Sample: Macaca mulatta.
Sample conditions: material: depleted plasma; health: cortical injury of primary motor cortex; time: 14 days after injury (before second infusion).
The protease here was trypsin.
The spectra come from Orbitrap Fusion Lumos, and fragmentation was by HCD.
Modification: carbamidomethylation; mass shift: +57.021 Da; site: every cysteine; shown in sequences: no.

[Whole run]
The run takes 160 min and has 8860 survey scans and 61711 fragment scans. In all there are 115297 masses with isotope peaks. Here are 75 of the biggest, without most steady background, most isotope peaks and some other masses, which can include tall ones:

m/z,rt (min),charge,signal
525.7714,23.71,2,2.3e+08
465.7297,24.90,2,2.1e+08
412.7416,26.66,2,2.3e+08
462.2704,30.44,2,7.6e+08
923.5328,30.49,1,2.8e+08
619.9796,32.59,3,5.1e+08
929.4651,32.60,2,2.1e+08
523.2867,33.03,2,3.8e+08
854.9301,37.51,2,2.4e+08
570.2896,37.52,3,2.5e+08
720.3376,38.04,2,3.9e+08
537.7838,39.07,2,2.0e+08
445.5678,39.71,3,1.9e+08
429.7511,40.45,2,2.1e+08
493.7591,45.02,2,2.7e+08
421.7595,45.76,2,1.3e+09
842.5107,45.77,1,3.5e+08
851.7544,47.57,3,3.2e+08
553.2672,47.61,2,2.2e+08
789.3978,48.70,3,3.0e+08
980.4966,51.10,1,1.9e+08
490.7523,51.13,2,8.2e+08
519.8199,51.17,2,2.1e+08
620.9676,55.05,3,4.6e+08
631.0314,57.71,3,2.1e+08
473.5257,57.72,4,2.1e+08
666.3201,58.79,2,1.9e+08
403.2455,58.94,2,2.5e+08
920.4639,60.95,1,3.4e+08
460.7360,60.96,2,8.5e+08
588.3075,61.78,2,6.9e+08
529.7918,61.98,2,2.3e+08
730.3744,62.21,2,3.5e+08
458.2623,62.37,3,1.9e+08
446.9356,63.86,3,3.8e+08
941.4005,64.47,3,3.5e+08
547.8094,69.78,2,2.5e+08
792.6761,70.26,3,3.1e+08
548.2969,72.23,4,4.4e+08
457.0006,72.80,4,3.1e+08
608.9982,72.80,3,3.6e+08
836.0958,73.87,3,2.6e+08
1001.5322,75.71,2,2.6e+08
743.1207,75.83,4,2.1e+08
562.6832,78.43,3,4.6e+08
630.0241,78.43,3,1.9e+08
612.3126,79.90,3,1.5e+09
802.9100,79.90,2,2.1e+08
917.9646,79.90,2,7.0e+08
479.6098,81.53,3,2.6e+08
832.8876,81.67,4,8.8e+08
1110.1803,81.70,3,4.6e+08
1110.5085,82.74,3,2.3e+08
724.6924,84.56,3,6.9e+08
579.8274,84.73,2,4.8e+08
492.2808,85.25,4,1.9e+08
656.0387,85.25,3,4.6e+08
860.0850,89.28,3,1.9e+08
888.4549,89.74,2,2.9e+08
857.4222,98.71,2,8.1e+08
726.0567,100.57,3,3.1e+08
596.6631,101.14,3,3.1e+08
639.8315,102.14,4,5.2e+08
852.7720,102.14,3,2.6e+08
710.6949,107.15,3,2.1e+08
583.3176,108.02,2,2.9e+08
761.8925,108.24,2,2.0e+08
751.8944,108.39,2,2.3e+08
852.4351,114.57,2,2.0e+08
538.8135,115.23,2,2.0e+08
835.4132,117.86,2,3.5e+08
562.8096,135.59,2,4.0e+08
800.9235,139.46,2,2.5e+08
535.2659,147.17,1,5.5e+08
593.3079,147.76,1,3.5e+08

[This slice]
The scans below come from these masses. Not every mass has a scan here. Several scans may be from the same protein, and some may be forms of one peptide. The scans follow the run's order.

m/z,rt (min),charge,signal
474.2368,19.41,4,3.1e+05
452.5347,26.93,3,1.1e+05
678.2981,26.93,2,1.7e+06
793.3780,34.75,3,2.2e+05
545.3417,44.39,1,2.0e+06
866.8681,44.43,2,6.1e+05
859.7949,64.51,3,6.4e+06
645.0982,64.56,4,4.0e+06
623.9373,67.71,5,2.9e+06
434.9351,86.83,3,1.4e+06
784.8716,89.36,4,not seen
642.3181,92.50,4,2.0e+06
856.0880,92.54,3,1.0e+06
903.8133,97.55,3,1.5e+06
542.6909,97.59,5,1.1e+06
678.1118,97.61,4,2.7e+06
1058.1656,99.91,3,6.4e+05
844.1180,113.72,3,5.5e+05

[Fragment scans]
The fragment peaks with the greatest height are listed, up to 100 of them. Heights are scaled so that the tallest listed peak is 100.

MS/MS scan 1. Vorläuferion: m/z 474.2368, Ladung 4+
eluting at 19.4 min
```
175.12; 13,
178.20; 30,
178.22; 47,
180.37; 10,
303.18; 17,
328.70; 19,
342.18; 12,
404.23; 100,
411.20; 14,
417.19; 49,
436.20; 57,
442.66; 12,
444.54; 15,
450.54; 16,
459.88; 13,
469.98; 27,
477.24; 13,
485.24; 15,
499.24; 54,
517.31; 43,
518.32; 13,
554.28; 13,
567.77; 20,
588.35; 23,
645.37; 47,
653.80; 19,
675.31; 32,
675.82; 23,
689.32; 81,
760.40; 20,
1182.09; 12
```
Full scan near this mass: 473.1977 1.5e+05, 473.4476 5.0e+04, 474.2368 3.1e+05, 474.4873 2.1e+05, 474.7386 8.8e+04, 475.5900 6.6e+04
Proposed sequence: ATCNRRTHHDGAITQR (99%)
Ions assigned: 175.12 -> y1 | 303.18 -> y2 | 404.23 -> y3 | 517.31 -> y4 | 588.35 -> y5 | 645.37 -> y6 | 760.40 -> y7 | 499.24 -> b8 2+ | 567.77 -> b9 2+ | 417.19 -> b10 3+ | 653.80 -> b11 2+ | 436.20 -> b11 3+ | 689.32 -> b12 2+ | 459.88 -> b12 3+ | 469.98 -> precursor-NH3 4+

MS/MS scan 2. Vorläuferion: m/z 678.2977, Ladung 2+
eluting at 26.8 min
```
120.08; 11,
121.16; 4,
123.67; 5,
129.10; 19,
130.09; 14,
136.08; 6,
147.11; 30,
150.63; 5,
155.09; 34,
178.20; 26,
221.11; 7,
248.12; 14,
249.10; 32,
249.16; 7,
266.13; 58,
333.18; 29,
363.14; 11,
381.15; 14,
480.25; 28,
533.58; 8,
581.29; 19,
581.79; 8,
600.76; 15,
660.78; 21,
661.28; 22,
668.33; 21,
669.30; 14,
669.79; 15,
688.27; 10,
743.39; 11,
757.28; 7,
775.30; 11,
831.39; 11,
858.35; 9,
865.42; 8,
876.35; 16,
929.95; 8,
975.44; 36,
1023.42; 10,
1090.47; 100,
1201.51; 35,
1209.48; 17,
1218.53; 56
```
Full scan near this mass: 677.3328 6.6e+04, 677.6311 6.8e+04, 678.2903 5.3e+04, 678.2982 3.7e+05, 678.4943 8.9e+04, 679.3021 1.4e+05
Proposed sequence: HQDGSYSTFGEK (99%)
Ions assigned: 147.11 -> y1 | 333.18 -> y3 | 480.25 -> y4 | 581.29 -> y5 | 668.33 -> y6 | 831.39 -> y7 | 975.44 -> y9 | 1090.47 -> y10 | 1218.53 -> y11 | 266.13 -> b2 | 381.15 -> b3 | 688.27 -> b6 | 775.30 -> b7 | 876.35 -> b8 | 1023.42 -> b9 | 1209.48 -> b11 | 129.10 -> y1-H2O | 130.09 -> y1-NH3 | 1201.51 -> y11-NH3 | 600.76 -> y11-H2O 2+ | 248.12 -> b2-H2O | 249.10 -> b2-NH3 | 363.14 -> b3-H2O | 669.30 -> precursor-H2O 2+ | 669.79 -> precursor-NH3 2+ | 120.08 -> imm(F) | 136.08 -> imm(Y)

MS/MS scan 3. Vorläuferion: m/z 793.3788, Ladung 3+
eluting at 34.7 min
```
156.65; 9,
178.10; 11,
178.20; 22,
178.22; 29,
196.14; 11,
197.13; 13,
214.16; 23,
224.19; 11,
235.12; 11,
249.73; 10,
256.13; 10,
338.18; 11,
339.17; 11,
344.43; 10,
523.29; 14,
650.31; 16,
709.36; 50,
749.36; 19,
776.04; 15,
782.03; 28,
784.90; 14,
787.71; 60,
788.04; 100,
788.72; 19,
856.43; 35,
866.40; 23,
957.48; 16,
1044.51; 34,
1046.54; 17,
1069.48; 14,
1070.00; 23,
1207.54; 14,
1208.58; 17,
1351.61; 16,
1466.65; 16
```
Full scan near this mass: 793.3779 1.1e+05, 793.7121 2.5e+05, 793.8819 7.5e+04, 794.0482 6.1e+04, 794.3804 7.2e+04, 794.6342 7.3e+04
Proposed sequence: QLNYKHQDGSYSTFGEKYGR (90%)
Ions assigned: 523.29 -> y4 | 709.36 -> y6 | 856.43 -> y7 | 957.48 -> y8 | 1044.51 -> y9 | 1351.61 -> y12 | 1466.65 -> y13 | 866.40 -> y15 2+ | 338.18 -> b3-H2O | 339.17 -> b3-NH3 | 214.16 -> a2 | 787.71 -> precursor-NH3 3+ | 788.04 -> precursor-NH3 3+ M+1

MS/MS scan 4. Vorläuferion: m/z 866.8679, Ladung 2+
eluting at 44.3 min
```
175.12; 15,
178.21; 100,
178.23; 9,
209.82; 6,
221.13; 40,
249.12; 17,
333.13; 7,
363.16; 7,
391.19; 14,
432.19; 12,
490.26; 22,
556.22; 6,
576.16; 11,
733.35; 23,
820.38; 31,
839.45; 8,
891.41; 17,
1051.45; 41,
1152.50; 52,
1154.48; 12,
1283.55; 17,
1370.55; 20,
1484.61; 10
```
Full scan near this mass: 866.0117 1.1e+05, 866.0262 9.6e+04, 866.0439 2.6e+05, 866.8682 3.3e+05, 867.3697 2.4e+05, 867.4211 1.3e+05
Proposed sequence: TFNSMTCASGADVSER (99%)
Ions assigned: 175.12 -> y1 | 391.19 -> y3 | 490.26 -> y4 | 733.35 -> y7 | 820.38 -> y8 | 891.41 -> y9 | 1051.45 -> y10 | 1152.50 -> y11 | 1283.55 -> y12 | 1370.55 -> y13 | 1484.61 -> y14 | 249.12 -> b2 | 363.16 -> b3 | 432.19 -> b4-H2O | 221.13 -> a2 | 333.13 -> internal NSM

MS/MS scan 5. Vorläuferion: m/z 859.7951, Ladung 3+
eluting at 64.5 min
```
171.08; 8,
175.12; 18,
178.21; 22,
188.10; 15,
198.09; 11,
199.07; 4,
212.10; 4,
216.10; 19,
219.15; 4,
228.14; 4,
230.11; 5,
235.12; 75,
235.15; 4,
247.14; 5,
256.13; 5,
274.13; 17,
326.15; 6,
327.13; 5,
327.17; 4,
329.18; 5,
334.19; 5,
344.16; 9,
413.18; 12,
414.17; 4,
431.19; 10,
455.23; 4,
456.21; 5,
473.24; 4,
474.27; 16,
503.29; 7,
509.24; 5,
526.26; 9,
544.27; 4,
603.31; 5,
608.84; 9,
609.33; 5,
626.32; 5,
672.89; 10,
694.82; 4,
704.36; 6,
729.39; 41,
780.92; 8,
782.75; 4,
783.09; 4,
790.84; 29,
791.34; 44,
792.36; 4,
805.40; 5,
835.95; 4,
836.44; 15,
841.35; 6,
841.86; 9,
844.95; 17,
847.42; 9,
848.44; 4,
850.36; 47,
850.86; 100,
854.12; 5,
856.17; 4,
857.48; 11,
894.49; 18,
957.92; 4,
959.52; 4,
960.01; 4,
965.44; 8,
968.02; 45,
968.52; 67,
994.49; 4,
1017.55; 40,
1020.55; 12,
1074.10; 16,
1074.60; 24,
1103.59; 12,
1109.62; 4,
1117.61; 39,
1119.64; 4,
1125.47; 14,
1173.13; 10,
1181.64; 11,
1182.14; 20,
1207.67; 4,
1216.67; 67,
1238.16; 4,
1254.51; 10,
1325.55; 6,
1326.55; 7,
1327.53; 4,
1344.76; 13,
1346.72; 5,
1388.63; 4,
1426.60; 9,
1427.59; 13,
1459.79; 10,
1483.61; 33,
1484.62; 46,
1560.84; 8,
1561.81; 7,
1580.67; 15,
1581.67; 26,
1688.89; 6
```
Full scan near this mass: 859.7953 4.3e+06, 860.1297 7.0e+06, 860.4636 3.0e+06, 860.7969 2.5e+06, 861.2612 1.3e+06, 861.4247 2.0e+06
Proposed sequence: NTQSLVFVQTDKPVYKPEQTVR (99%)
Ions assigned: 175.12 -> y1 | 503.29 -> y4 | 729.39 -> y6 | 857.48 -> y7 | 1020.55 -> y8 | 1216.67 -> y10 | 608.84 -> y10 2+ | 1344.76 -> y11 | 672.89 -> y11 2+ | 1459.79 -> y12 | 1560.84 -> y13 | 780.92 -> y13 2+ | 1688.89 -> y14 | 844.95 -> y14 2+ | 894.49 -> y15 2+ | 968.02 -> y16 2+ | 1074.10 -> y18 2+ | 1117.61 -> y19 2+ | 1181.64 -> y20 2+ | 216.10 -> b2 | 344.16 -> b3 | 431.19 -> b4 | 544.27 -> b5 | 835.95 -> y14-H2O 2+ | 836.44 -> y14-NH3 2+ | 959.52 -> y16-NH3 2+ | 1173.13 -> y20-NH3 2+ | 198.09 -> b2-H2O | 199.07 -> b2-NH3 | 326.15 -> b3-H2O | 327.13 -> b3-NH3 | 413.18 -> b4-H2O | 526.26 -> b5-H2O | 626.32 -> b6-NH3 | 188.10 -> a2 | 854.12 -> precursor-NH3 3+ | 212.10 -> internal TQ-H2O | 219.15 -> internal VF-CO | 228.14 -> internal VQ | 230.11 -> internal TQ | 247.14 -> internal VF | 329.18 -> internal QSL | 456.21 -> internal PEQT | 473.24 -> internal QTDK | 474.27 -> internal VFVQ | 968.52 -> y16 2+ M+1 | 1074.60 -> y18 2+ M+1 | 1182.14 -> y20 2+ M+1

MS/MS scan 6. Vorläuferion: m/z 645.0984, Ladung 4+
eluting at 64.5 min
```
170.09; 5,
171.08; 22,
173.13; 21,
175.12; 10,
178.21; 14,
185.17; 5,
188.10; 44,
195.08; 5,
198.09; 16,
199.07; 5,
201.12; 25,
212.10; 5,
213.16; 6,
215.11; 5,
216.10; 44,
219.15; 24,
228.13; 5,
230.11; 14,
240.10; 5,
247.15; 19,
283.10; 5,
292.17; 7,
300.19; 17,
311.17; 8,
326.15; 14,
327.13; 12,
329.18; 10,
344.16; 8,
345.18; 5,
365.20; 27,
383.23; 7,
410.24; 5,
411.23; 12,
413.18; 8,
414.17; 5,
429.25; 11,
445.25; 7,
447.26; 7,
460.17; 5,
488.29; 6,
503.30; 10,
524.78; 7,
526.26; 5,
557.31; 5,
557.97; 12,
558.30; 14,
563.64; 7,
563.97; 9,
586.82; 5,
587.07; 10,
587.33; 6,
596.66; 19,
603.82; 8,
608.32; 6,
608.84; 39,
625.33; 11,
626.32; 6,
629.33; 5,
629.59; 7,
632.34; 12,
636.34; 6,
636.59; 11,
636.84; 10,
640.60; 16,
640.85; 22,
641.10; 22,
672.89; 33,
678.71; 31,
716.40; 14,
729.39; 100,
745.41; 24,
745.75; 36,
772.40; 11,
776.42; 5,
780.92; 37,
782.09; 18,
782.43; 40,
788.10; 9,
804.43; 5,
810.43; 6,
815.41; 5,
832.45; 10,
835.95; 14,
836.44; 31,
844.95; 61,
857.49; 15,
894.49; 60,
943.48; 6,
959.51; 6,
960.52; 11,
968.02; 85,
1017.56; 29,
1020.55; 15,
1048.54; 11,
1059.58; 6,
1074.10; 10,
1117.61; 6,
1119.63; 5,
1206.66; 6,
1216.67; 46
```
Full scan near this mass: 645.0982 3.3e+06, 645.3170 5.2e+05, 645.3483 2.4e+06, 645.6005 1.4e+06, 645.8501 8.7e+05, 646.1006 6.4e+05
Same neutral mass as scan 5, at another charge and at about the same time. Shared peaks include that scan's y10 2+, y11 2+, y13 2+, y14 2+, y15 2+, y16 2+, y18 2+ and y19 2+.
Proposed sequence: NTQSLVFVQTDKPVYKPEQTVR (99%)
Ions assigned: 175.12 -> y1 | 503.30 -> y4 | 632.34 -> y5 | 729.39 -> y6 | 365.20 -> y6 2+ | 857.49 -> y7 | 429.25 -> y7 2+ | 1020.55 -> y8 | 1119.63 -> y9 | 1216.67 -> y10 | 608.84 -> y10 2+ | 672.89 -> y11 2+ | 780.92 -> y13 2+ | 844.95 -> y14 2+ | 563.64 -> y14 3+ | 894.49 -> y15 2+ | 596.66 -> y15 3+ | 968.02 -> y16 2+ | 678.71 -> y17 3+ | 1074.10 -> y18 2+ | 716.40 -> y18 3+ | 1117.61 -> y19 2+ | 745.41 -> y19 3+ | 788.10 -> y20 3+ | 216.10 -> b2 | 344.16 -> b3 | 835.95 -> y14-H2O 2+ | 836.44 -> y14-NH3 2+ | 959.51 -> y16-NH3 2+ | 198.09 -> b2-H2O | 199.07 -> b2-NH3 | 326.15 -> b3-H2O | 327.13 -> b3-NH3 | 413.18 -> b4-H2O | 414.17 -> b4-NH3 | 526.26 -> b5-H2O | 625.33 -> b6-H2O | 772.40 -> b7-H2O | 188.10 -> a2 | 640.60 -> precursor-H2O 4+ | 640.85 -> precursor-NH3 4+ | 173.13 -> internal SL-CO | 185.17 -> internal LV-CO | 201.12 -> internal SL | 212.10 -> internal TQ-H2O | 213.16 -> internal LV | 219.15 -> internal VF-CO | 228.13 -> internal VQ | 230.11 -> internal TQ | 247.15 -> internal VF | 292.17 -> internal YK | 300.19 -> internal SLV | 311.17 -> internal QSL-H2O | 329.18 -> internal QSL | 345.18 -> internal TDK | 447.26 -> internal SLVF | 488.29 -> internal KPVY | 563.97 -> y14 3+ M+1 | 641.10 -> precursor-NH3 4+ M+1 | 745.75 -> y19 3+ M+1

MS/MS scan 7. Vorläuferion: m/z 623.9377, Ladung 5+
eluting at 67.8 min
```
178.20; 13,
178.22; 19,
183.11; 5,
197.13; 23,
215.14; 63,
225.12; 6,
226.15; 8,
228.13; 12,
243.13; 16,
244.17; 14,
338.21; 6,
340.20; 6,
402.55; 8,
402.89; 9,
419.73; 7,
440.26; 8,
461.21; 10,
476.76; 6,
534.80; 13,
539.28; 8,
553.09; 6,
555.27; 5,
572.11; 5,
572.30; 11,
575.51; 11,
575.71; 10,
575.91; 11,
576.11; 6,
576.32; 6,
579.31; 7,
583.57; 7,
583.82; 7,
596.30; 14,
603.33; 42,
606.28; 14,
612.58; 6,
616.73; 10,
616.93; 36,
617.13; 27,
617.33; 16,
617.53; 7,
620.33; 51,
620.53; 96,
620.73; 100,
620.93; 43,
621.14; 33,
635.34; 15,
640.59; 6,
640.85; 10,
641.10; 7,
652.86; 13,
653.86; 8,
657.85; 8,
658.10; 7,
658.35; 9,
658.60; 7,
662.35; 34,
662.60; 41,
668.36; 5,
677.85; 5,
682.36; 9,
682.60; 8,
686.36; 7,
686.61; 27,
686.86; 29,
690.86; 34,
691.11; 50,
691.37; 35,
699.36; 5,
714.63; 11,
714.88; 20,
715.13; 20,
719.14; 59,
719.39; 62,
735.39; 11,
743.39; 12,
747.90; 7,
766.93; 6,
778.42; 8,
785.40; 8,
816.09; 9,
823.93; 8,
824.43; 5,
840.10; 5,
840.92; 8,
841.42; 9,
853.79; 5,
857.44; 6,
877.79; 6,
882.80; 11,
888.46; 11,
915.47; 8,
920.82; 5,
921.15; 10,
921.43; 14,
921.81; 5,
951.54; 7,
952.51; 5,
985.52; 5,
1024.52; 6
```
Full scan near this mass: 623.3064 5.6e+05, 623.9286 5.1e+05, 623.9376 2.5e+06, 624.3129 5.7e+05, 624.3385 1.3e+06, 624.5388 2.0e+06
Proposed sequence: EILNSLDKEAVKEDNLVHWERPQKPK (99%)
Ions assigned: 244.17 -> y2 | 534.80 -> y8 2+ | 603.33 -> y9 2+ | 402.55 -> y9 3+ | 652.86 -> y10 2+ | 823.93 -> y13 2+ | 888.46 -> y14 2+ | 952.51 -> y15 2+ | 635.34 -> y15 3+ | 668.36 -> y16 3+ | 816.09 -> y20 3+ | 853.79 -> y21 3+ | 882.80 -> y22 3+ | 920.82 -> y23 3+ | 243.13 -> b2 | 785.40 -> b7 | 735.39 -> b13 2+ | 1024.52 -> b18 2+ | 915.47 -> b23 3+ | 226.15 -> y2-H2O | 225.12 -> b2-H2O | 338.21 -> b3-H2O | 539.28 -> b5-H2O | 662.35 -> b12-NH3 2+ | 840.92 -> b15-H2O 2+ | 841.42 -> b15-NH3 2+ | 215.14 -> a2 | 620.33 -> precursor-H2O 5+ | 620.53 -> precursor-NH3 5+ | 402.89 -> y9 3+ M+1 | 620.73 -> precursor-NH3 5+ M+1 | 620.93 -> precursor-NH3 5+ M+2 | 621.14 -> precursor-NH3 5+ M+3 | 921.15 -> y23 3+ M+1

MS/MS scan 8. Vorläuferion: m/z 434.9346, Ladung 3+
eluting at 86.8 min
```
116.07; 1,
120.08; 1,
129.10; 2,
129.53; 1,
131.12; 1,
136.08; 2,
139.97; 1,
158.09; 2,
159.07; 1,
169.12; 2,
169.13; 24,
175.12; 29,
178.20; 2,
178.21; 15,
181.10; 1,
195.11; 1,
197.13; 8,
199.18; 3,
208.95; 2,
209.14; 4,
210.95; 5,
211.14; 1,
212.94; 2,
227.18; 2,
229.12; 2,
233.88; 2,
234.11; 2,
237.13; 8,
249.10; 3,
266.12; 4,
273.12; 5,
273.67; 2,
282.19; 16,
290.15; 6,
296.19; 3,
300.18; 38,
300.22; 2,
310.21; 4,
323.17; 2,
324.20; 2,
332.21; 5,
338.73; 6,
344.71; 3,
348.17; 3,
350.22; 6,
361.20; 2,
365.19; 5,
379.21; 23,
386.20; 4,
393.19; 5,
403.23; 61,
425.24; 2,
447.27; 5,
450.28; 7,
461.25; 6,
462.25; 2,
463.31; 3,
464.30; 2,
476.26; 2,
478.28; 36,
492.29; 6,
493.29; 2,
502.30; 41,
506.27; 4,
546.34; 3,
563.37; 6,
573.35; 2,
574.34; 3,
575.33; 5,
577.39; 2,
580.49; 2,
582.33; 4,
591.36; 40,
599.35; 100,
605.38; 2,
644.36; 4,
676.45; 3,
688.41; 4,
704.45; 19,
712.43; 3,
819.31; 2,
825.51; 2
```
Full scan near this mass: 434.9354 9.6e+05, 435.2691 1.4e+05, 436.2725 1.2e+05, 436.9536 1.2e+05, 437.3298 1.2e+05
Proposed sequence: LQHVLLPVLDR (99%)
Ions assigned: 175.12 -> y1 | 290.15 -> y2 | 403.23 -> y3 | 502.30 -> y4 | 599.35 -> y5 | 300.18 -> y5 2+ | 712.43 -> y6 | 379.21 -> b3 | 478.28 -> b4 | 591.36 -> b5 | 296.19 -> b5 2+ | 704.45 -> b6 | 158.09 -> y1-NH3 | 273.12 -> y2-NH3 | 386.20 -> y3-NH3 | 582.33 -> y5-NH3 | 361.20 -> b3-H2O | 461.25 -> b4-NH3 | 573.35 -> b5-H2O | 574.34 -> b5-NH3 | 450.28 -> a4 | 563.37 -> a5 | 676.45 -> a6 | 169.13 -> internal PV-CO | 197.13 -> internal PV | 199.18 -> internal LL-CO | 209.14 -> internal HV-CO | 211.14 -> internal LP | 227.18 -> internal LL | 229.12 -> internal LD | 237.13 -> internal HV | 266.12 -> internal QH | 310.21 -> internal LPV | 350.22 -> internal HVL | 365.19 -> internal QHV | 425.24 -> internal PVLD

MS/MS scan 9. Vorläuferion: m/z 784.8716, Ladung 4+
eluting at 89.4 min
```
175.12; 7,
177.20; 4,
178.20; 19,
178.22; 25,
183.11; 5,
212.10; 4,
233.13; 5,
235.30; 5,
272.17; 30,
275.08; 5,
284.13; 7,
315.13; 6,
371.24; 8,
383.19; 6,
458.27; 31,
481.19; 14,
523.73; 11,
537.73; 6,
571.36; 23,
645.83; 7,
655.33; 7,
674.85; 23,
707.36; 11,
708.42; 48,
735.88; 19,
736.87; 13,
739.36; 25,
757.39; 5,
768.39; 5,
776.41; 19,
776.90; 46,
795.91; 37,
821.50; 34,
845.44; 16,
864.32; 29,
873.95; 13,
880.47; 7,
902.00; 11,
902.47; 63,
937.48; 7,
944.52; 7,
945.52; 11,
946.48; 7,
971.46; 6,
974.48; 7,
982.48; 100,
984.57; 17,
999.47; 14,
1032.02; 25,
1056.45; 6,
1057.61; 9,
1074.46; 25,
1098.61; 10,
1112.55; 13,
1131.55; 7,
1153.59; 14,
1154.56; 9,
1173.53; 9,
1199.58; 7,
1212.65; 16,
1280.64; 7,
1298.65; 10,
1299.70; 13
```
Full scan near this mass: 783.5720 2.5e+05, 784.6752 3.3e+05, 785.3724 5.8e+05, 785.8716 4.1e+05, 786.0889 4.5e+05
Proposed sequence: DSCKGDSGGPLVCGGVLEGVVTSGSRVCGNR (90%)
Ions assigned: 175.12 -> y1 | 674.85 -> y13 2+ | 739.36 -> y14 2+ | 795.91 -> y15 2+ | 845.44 -> y16 2+ | 873.95 -> y17 2+ | 902.47 -> y18 2+ | 982.48 -> y19 2+ | 655.33 -> y19 3+ | 1032.02 -> y20 2+ | 864.32 -> b9 | 481.19 -> b10 2+ | 1074.46 -> b11 | 537.73 -> b11 2+ | 1173.53 -> b12 | 974.48 -> y9-H2O | 1056.45 -> b11-H2O | 212.10 -> internal GGP | 275.08 -> internal CGG

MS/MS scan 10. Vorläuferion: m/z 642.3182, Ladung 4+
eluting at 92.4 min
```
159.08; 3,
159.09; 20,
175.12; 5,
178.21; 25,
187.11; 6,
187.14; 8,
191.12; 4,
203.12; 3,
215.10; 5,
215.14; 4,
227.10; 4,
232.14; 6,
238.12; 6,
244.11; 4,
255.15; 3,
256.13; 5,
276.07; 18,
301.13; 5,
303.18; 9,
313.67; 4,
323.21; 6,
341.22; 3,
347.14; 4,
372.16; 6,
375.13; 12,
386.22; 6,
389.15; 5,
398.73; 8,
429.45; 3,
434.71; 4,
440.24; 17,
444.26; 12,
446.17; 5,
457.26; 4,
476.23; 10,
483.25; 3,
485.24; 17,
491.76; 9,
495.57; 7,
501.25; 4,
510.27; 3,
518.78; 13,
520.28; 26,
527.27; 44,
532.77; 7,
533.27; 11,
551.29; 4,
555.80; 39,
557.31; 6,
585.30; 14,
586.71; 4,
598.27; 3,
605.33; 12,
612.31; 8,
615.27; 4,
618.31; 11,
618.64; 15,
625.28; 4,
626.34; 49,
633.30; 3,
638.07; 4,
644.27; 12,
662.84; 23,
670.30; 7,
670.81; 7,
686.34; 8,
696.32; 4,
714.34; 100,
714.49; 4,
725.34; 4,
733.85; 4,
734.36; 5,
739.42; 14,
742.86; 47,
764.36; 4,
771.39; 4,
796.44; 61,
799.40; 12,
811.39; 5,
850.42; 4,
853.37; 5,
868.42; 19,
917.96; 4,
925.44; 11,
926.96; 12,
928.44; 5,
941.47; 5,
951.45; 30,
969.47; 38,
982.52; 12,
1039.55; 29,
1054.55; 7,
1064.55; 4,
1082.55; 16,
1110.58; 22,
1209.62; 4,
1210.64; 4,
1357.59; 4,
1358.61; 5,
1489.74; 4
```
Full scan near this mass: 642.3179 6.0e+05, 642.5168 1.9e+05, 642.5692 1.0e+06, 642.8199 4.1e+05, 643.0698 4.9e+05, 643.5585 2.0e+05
Proposed sequence: VDRDVEPGTLCDVAGWGIVSHAGR (99%)
Ions assigned: 175.12 -> y1 | 232.14 -> y2 | 303.18 -> y3 | 440.24 -> y4 | 527.27 -> y5 | 626.34 -> y6 | 313.67 -> y6 2+ | 739.42 -> y7 | 796.44 -> y8 | 398.73 -> y8 2+ | 982.52 -> y9 | 491.76 -> y9 2+ | 1039.55 -> y10 | 520.28 -> y10 2+ | 1110.58 -> y11 | 555.80 -> y11 2+ | 605.33 -> y12 2+ | 662.84 -> y13 2+ | 742.86 -> y14 2+ | 495.57 -> y14 3+ | 799.40 -> y15 2+ | 533.27 -> y15 3+ | 926.96 -> y18 2+ | 618.31 -> y18 3+ | 215.10 -> b2 | 585.30 -> b5 | 714.34 -> b6 | 811.39 -> b7 | 868.42 -> b8 | 434.71 -> b8 2+ | 969.47 -> b9 | 485.24 -> b9 2+ | 1082.55 -> b10 | 764.36 -> b14 2+ | 733.85 -> y14-H2O 2+ | 917.96 -> y18-H2O 2+ | 951.45 -> b9-H2O | 476.23 -> b9-H2O 2+ | 1064.55 -> b10-H2O | 532.77 -> b10-H2O 2+ | 670.30 -> b12-H2O 2+ | 187.11 -> a2 | 941.47 -> a9 | 1054.55 -> a10 | 159.08 -> internal GT | 187.14 -> internal TL-CO | 215.14 -> internal TL | 227.10 -> internal EP | 238.12 -> internal PGT-H2O | 244.11 -> internal GW | 256.13 -> internal PGT | 276.07 -> internal CD | 301.13 -> internal GWG | 372.16 -> internal AGWG | 375.13 -> internal CDV | 389.15 -> internal LCD | 446.17 -> internal CDVA | 644.27 -> internal PGTLCD | 159.09 -> imm(W) | 618.64 -> y18 3+ M+1 | 670.81 -> b12-H2O 2+ M+1 | 734.36 -> y14-H2O 2+ M+1

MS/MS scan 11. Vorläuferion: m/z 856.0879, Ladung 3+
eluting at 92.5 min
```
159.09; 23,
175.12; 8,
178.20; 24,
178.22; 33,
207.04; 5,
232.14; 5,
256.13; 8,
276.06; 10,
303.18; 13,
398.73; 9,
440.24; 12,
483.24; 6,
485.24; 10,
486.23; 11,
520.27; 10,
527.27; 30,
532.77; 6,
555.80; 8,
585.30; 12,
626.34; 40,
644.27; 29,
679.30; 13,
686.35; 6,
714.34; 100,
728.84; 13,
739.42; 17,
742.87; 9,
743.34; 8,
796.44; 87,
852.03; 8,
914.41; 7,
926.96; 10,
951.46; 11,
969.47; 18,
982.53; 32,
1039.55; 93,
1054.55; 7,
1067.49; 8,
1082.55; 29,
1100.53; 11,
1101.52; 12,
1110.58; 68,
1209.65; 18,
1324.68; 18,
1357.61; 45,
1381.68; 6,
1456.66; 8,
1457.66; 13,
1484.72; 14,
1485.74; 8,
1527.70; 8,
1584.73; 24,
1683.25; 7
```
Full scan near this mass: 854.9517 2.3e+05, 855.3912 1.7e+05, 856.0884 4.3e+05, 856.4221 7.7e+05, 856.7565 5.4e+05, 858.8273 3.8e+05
The same neutral mass as scan 10, in a different charge state and at about the same time. Shared peaks include that scan's y8 2+, y9, y10, y10 2+, y11, y11 2+, y14 2+ and y18 2+.
Proposed sequence: VDRDVEPGTLCDVAGWGIVSHAGR (99%)
Ions assigned: 175.12 -> y1 | 232.14 -> y2 | 303.18 -> y3 | 440.24 -> y4 | 527.27 -> y5 | 626.34 -> y6 | 739.42 -> y7 | 796.44 -> y8 | 398.73 -> y8 2+ | 982.53 -> y9 | 1039.55 -> y10 | 520.27 -> y10 2+ | 1110.58 -> y11 | 555.80 -> y11 2+ | 1209.65 -> y12 | 1324.68 -> y13 | 1484.72 -> y14 | 742.87 -> y14 2+ | 926.96 -> y18 2+ | 486.23 -> b4 | 585.30 -> b5 | 714.34 -> b6 | 969.47 -> b9 | 485.24 -> b9 2+ | 1082.55 -> b10 | 1357.61 -> b12 | 679.30 -> b12 2+ | 1456.66 -> b13 | 728.84 -> b13 2+ | 1527.70 -> b14 | 1584.73 -> b15 | 914.41 -> b17 2+ | 951.46 -> b9-H2O | 532.77 -> b10-H2O 2+ | 686.35 -> a6 | 256.13 -> internal PGT | 276.06 -> internal CD | 644.27 -> internal PGTLCD | 159.09 -> imm(W) | 1457.66 -> b13 M+1

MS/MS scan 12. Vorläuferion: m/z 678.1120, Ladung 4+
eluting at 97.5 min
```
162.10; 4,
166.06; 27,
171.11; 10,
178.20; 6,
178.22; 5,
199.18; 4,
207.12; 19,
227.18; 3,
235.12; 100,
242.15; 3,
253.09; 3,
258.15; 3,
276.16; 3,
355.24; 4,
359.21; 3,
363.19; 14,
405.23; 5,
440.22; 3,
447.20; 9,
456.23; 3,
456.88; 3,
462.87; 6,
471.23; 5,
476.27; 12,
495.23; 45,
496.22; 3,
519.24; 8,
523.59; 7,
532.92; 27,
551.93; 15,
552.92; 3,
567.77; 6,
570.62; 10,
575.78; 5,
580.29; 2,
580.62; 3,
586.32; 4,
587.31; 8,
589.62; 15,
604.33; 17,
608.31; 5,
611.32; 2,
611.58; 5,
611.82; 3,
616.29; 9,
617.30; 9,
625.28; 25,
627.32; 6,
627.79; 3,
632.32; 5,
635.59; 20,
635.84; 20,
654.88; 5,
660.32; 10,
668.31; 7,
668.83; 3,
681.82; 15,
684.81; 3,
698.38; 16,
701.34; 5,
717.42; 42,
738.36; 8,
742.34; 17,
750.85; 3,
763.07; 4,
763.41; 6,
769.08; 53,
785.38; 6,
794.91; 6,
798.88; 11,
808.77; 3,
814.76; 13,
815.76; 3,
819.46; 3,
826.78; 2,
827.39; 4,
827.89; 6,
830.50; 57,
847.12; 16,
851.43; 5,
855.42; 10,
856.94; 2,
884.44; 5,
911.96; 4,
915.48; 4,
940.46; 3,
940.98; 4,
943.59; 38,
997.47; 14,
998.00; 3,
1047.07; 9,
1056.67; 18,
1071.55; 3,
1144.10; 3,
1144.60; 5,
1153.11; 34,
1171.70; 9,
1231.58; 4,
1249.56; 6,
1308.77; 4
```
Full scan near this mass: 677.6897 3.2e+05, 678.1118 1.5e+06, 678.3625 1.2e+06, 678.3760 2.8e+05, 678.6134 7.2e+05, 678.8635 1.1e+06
Proposed sequence: AVPHPDSRPDTIDHDLLLLQLSEK (99%)
Ions assigned: 276.16 -> y2 | 363.19 -> y3 | 476.27 -> y4 | 604.33 -> y5 | 717.42 -> y6 | 359.21 -> y6 2+ | 830.50 -> y7 | 943.59 -> y8 | 1056.67 -> y9 | 1171.70 -> y10 | 654.88 -> y11 2+ | 819.46 -> y14 2+ | 1047.07 -> y18 2+ | 698.38 -> y18 3+ | 1153.11 -> y20 2+ | 769.08 -> y20 3+ | 814.76 -> y21 3+ | 611.32 -> y21 4+ | 847.12 -> y22 3+ | 635.59 -> y22 4+ | 171.11 -> b2 | 405.23 -> b4 | 617.30 -> b6 | 701.34 -> b13 2+ | 827.39 -> b15 2+ | 551.93 -> b15 3+ | 589.62 -> b16 3+ | 627.32 -> b17 3+ | 258.15 -> y2-H2O | 586.32 -> y5-H2O | 587.31 -> y5-NH3 | 1144.10 -> y20-H2O 2+ | 1144.60 -> y20-NH3 2+ | 199.18 -> internal LL-CO | 207.12 -> internal PH-CO | 227.18 -> internal LL | 235.12 -> internal PH | 242.15 -> internal LQ | 253.09 -> internal DH | 355.24 -> internal LLQ | 447.20 -> internal PHPD | 456.23 -> internal PDSR | 611.58 -> y21 4+ M+1 | 611.82 -> y21 4+ M+2 | 635.84 -> y22 4+ M+1 | 827.89 -> b15 2+ M+1

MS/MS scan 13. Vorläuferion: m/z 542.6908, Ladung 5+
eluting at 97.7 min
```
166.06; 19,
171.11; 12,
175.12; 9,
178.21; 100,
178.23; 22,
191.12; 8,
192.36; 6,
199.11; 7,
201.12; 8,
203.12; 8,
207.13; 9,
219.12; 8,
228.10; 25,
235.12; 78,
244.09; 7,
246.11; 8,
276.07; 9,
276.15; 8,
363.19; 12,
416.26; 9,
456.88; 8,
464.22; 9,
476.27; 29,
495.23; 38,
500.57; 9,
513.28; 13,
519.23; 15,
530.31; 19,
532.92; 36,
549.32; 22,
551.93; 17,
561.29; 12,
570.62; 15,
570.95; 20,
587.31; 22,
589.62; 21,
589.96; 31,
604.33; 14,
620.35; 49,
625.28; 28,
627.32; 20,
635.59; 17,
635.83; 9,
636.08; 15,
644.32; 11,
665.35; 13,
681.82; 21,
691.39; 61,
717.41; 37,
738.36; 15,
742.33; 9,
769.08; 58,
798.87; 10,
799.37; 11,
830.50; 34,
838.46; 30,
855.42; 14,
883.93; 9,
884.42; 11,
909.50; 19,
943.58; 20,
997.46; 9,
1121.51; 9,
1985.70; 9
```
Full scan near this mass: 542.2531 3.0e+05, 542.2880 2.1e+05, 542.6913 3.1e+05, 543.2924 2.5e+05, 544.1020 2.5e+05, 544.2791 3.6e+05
Same neutral mass as scan 12, in a different charge state and at about the same time. The peaks in common include that scan's y2, y3, y4, y5, y6, y7, y8 and y20 3+.
Proposed sequence: AVPHPDSRPDTIDHDLLLLQLSEK (90%)
Ions assigned: 276.15 -> y2 | 363.19 -> y3 | 476.27 -> y4 | 604.33 -> y5 | 717.41 -> y6 | 830.50 -> y7 | 943.58 -> y8 | 769.08 -> y20 3+ | 171.11 -> b2 | 551.93 -> b15 3+ | 883.93 -> b16 2+ | 589.62 -> b16 3+ | 627.32 -> b17 3+ | 587.31 -> y5-NH3 | 589.96 -> b16 3+ M+1 | 884.42 -> b16 2+ M+1

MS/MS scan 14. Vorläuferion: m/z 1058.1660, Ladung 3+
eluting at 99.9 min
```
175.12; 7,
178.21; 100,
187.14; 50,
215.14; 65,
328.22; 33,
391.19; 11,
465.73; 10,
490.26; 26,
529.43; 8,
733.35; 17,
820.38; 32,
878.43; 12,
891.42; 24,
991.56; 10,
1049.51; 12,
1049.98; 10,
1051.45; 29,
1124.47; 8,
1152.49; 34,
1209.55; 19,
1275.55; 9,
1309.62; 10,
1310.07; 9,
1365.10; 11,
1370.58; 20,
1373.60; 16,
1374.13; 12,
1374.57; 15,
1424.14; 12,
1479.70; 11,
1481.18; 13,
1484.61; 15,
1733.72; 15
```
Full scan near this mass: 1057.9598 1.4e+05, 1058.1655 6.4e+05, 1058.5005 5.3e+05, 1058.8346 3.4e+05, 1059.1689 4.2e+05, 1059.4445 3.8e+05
Relative to scan 4, this peptide measures about 1439.75 Da heavier. Shared peaks include scan 4's y4, y7, y8, y9, y10, y11, y13 and y14.
Proposed sequence: TLLVEAEGIEQEKTFNSMTCASGADVSER (90%)
Ions assigned: 175.12 -> y1 | 391.19 -> y3 | 490.26 -> y4 | 733.35 -> y7 | 820.38 -> y8 | 891.42 -> y9 | 1051.45 -> y10 | 1152.49 -> y11 | 1370.58 -> y13 | 1484.61 -> y14 | 1373.60 -> y25 2+ | 215.14 -> b2 | 328.22 -> b3 | 1365.10 -> y25-NH3 2+ | 187.14 -> a2

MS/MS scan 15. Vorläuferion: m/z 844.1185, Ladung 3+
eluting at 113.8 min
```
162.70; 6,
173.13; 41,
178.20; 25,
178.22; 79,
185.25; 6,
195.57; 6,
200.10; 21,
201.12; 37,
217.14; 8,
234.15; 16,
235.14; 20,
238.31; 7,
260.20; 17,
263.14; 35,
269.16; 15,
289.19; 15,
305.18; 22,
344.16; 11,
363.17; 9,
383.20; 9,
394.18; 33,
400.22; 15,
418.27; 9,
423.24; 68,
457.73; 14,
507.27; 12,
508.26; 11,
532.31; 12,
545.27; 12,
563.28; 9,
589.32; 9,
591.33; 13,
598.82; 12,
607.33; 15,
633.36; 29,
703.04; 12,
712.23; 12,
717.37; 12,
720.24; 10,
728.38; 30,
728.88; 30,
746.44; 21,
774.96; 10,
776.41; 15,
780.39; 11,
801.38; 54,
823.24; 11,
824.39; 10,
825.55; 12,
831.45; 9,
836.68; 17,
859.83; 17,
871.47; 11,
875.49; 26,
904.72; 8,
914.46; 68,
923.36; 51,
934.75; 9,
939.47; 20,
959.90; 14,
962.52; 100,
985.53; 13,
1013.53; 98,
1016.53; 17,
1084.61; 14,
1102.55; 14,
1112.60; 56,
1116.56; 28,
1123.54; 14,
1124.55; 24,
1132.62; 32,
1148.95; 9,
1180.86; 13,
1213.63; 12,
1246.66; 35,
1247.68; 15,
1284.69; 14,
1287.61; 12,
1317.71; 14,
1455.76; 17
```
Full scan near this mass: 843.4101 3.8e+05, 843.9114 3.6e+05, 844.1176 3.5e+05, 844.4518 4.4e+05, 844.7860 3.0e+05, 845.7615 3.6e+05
Proposed sequence: IREEGTDLVVTANGISEITNIASK (99%)
Ions assigned: 234.15 -> y2 | 305.18 -> y3 | 418.27 -> y4 | 532.31 -> y5 | 633.36 -> y6 | 746.44 -> y7 | 875.49 -> y8 | 962.52 -> y9 | 1132.62 -> y11 | 1246.66 -> y12 | 1317.71 -> y13 | 801.38 -> b7 | 914.46 -> b8 | 457.73 -> b8 2+ | 1013.53 -> b9 | 507.27 -> b9 2+ | 1112.60 -> b10 | 1213.63 -> b11 | 607.33 -> b11 2+ | 1284.69 -> b12 | 1455.76 -> b14 | 728.38 -> b14 2+ | 201.12 -> y4-NH3 2+ | 598.82 -> b11-NH3 2+ | 776.41 -> b15-NH3 2+ | 985.53 -> a9 | 1084.61 -> a10 | 344.16 -> internal TANG | 400.22 -> internal TNIA

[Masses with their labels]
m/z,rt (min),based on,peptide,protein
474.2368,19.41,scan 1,ATCNRRTHHDGAITQR,CFD
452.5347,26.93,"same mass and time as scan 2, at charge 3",HQDGSYSTFGEK,PZP alpha-2-macroglobulin like (A0A1D5QF45)
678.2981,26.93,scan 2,HQDGSYSTFGEK,PZP alpha-2-macroglobulin like (A0A1D5QF45)
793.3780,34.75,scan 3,QLNYKHQDGSYSTFGEKYGR,PZP alpha-2-macroglobulin like (A0A1D5QF45)
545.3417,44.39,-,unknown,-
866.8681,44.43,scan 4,TFNSMTCASGADVSER,PZP alpha-2-macroglobulin like (A0A1D5QF45)
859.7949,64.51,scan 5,NTQSLVFVQTDKPVYKPEQTVR,PZP alpha-2-macroglobulin like (A0A1D5QF45)
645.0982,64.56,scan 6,NTQSLVFVQTDKPVYKPEQTVR,PZP alpha-2-macroglobulin like (A0A1D5QF45)
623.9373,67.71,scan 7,EILNSLDKEAVKEDNLVHWERPQKPK,PZP alpha-2-macroglobulin like (A0A1D5QF45)
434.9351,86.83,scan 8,LQHVLLPVLDR,CFD
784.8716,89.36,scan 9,DSCKGDSGGPLVCGGVLEGVVTSGSRVCGNR,CFD
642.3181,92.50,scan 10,VDRDVEPGTLCDVAGWGIVSHAGR,CFD
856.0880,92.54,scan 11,VDRDVEPGTLCDVAGWGIVSHAGR,CFD
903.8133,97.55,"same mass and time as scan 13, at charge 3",AVPHPDSRPDTIDHDLLLLQLSEK,CFD
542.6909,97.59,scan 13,AVPHPDSRPDTIDHDLLLLQLSEK,CFD
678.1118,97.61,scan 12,AVPHPDSRPDTIDHDLLLLQLSEK,CFD
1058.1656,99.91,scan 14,TLLVEAEGIEQEKTFNSMTCASGADVSER,PZP alpha-2-macroglobulin like (A0A1D5QF45)
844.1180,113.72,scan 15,IREEGTDLVVTANGISEITNIASK,PZP alpha-2-macroglobulin like (A0A1D5QF45)

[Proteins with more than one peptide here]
- Scans 1, 8, 9, 10, 11, 12 and 13: 5 peptides of Complement factor D (CFD, F6YBP7). These scans cover residues 107-130, 145-168, 173-199 and 209-239 of its 260 residues.
- Scans 2, 3, 4, 5, 6, 7, 14 and 15: 7 peptides of PZP alpha-2-macroglobulin like (LOC100430319, A0A1D5QF45). These scans cover residues 123-144, 322-345, 909-937, 1022-1041 and 1172-1197 of its 1483 residues.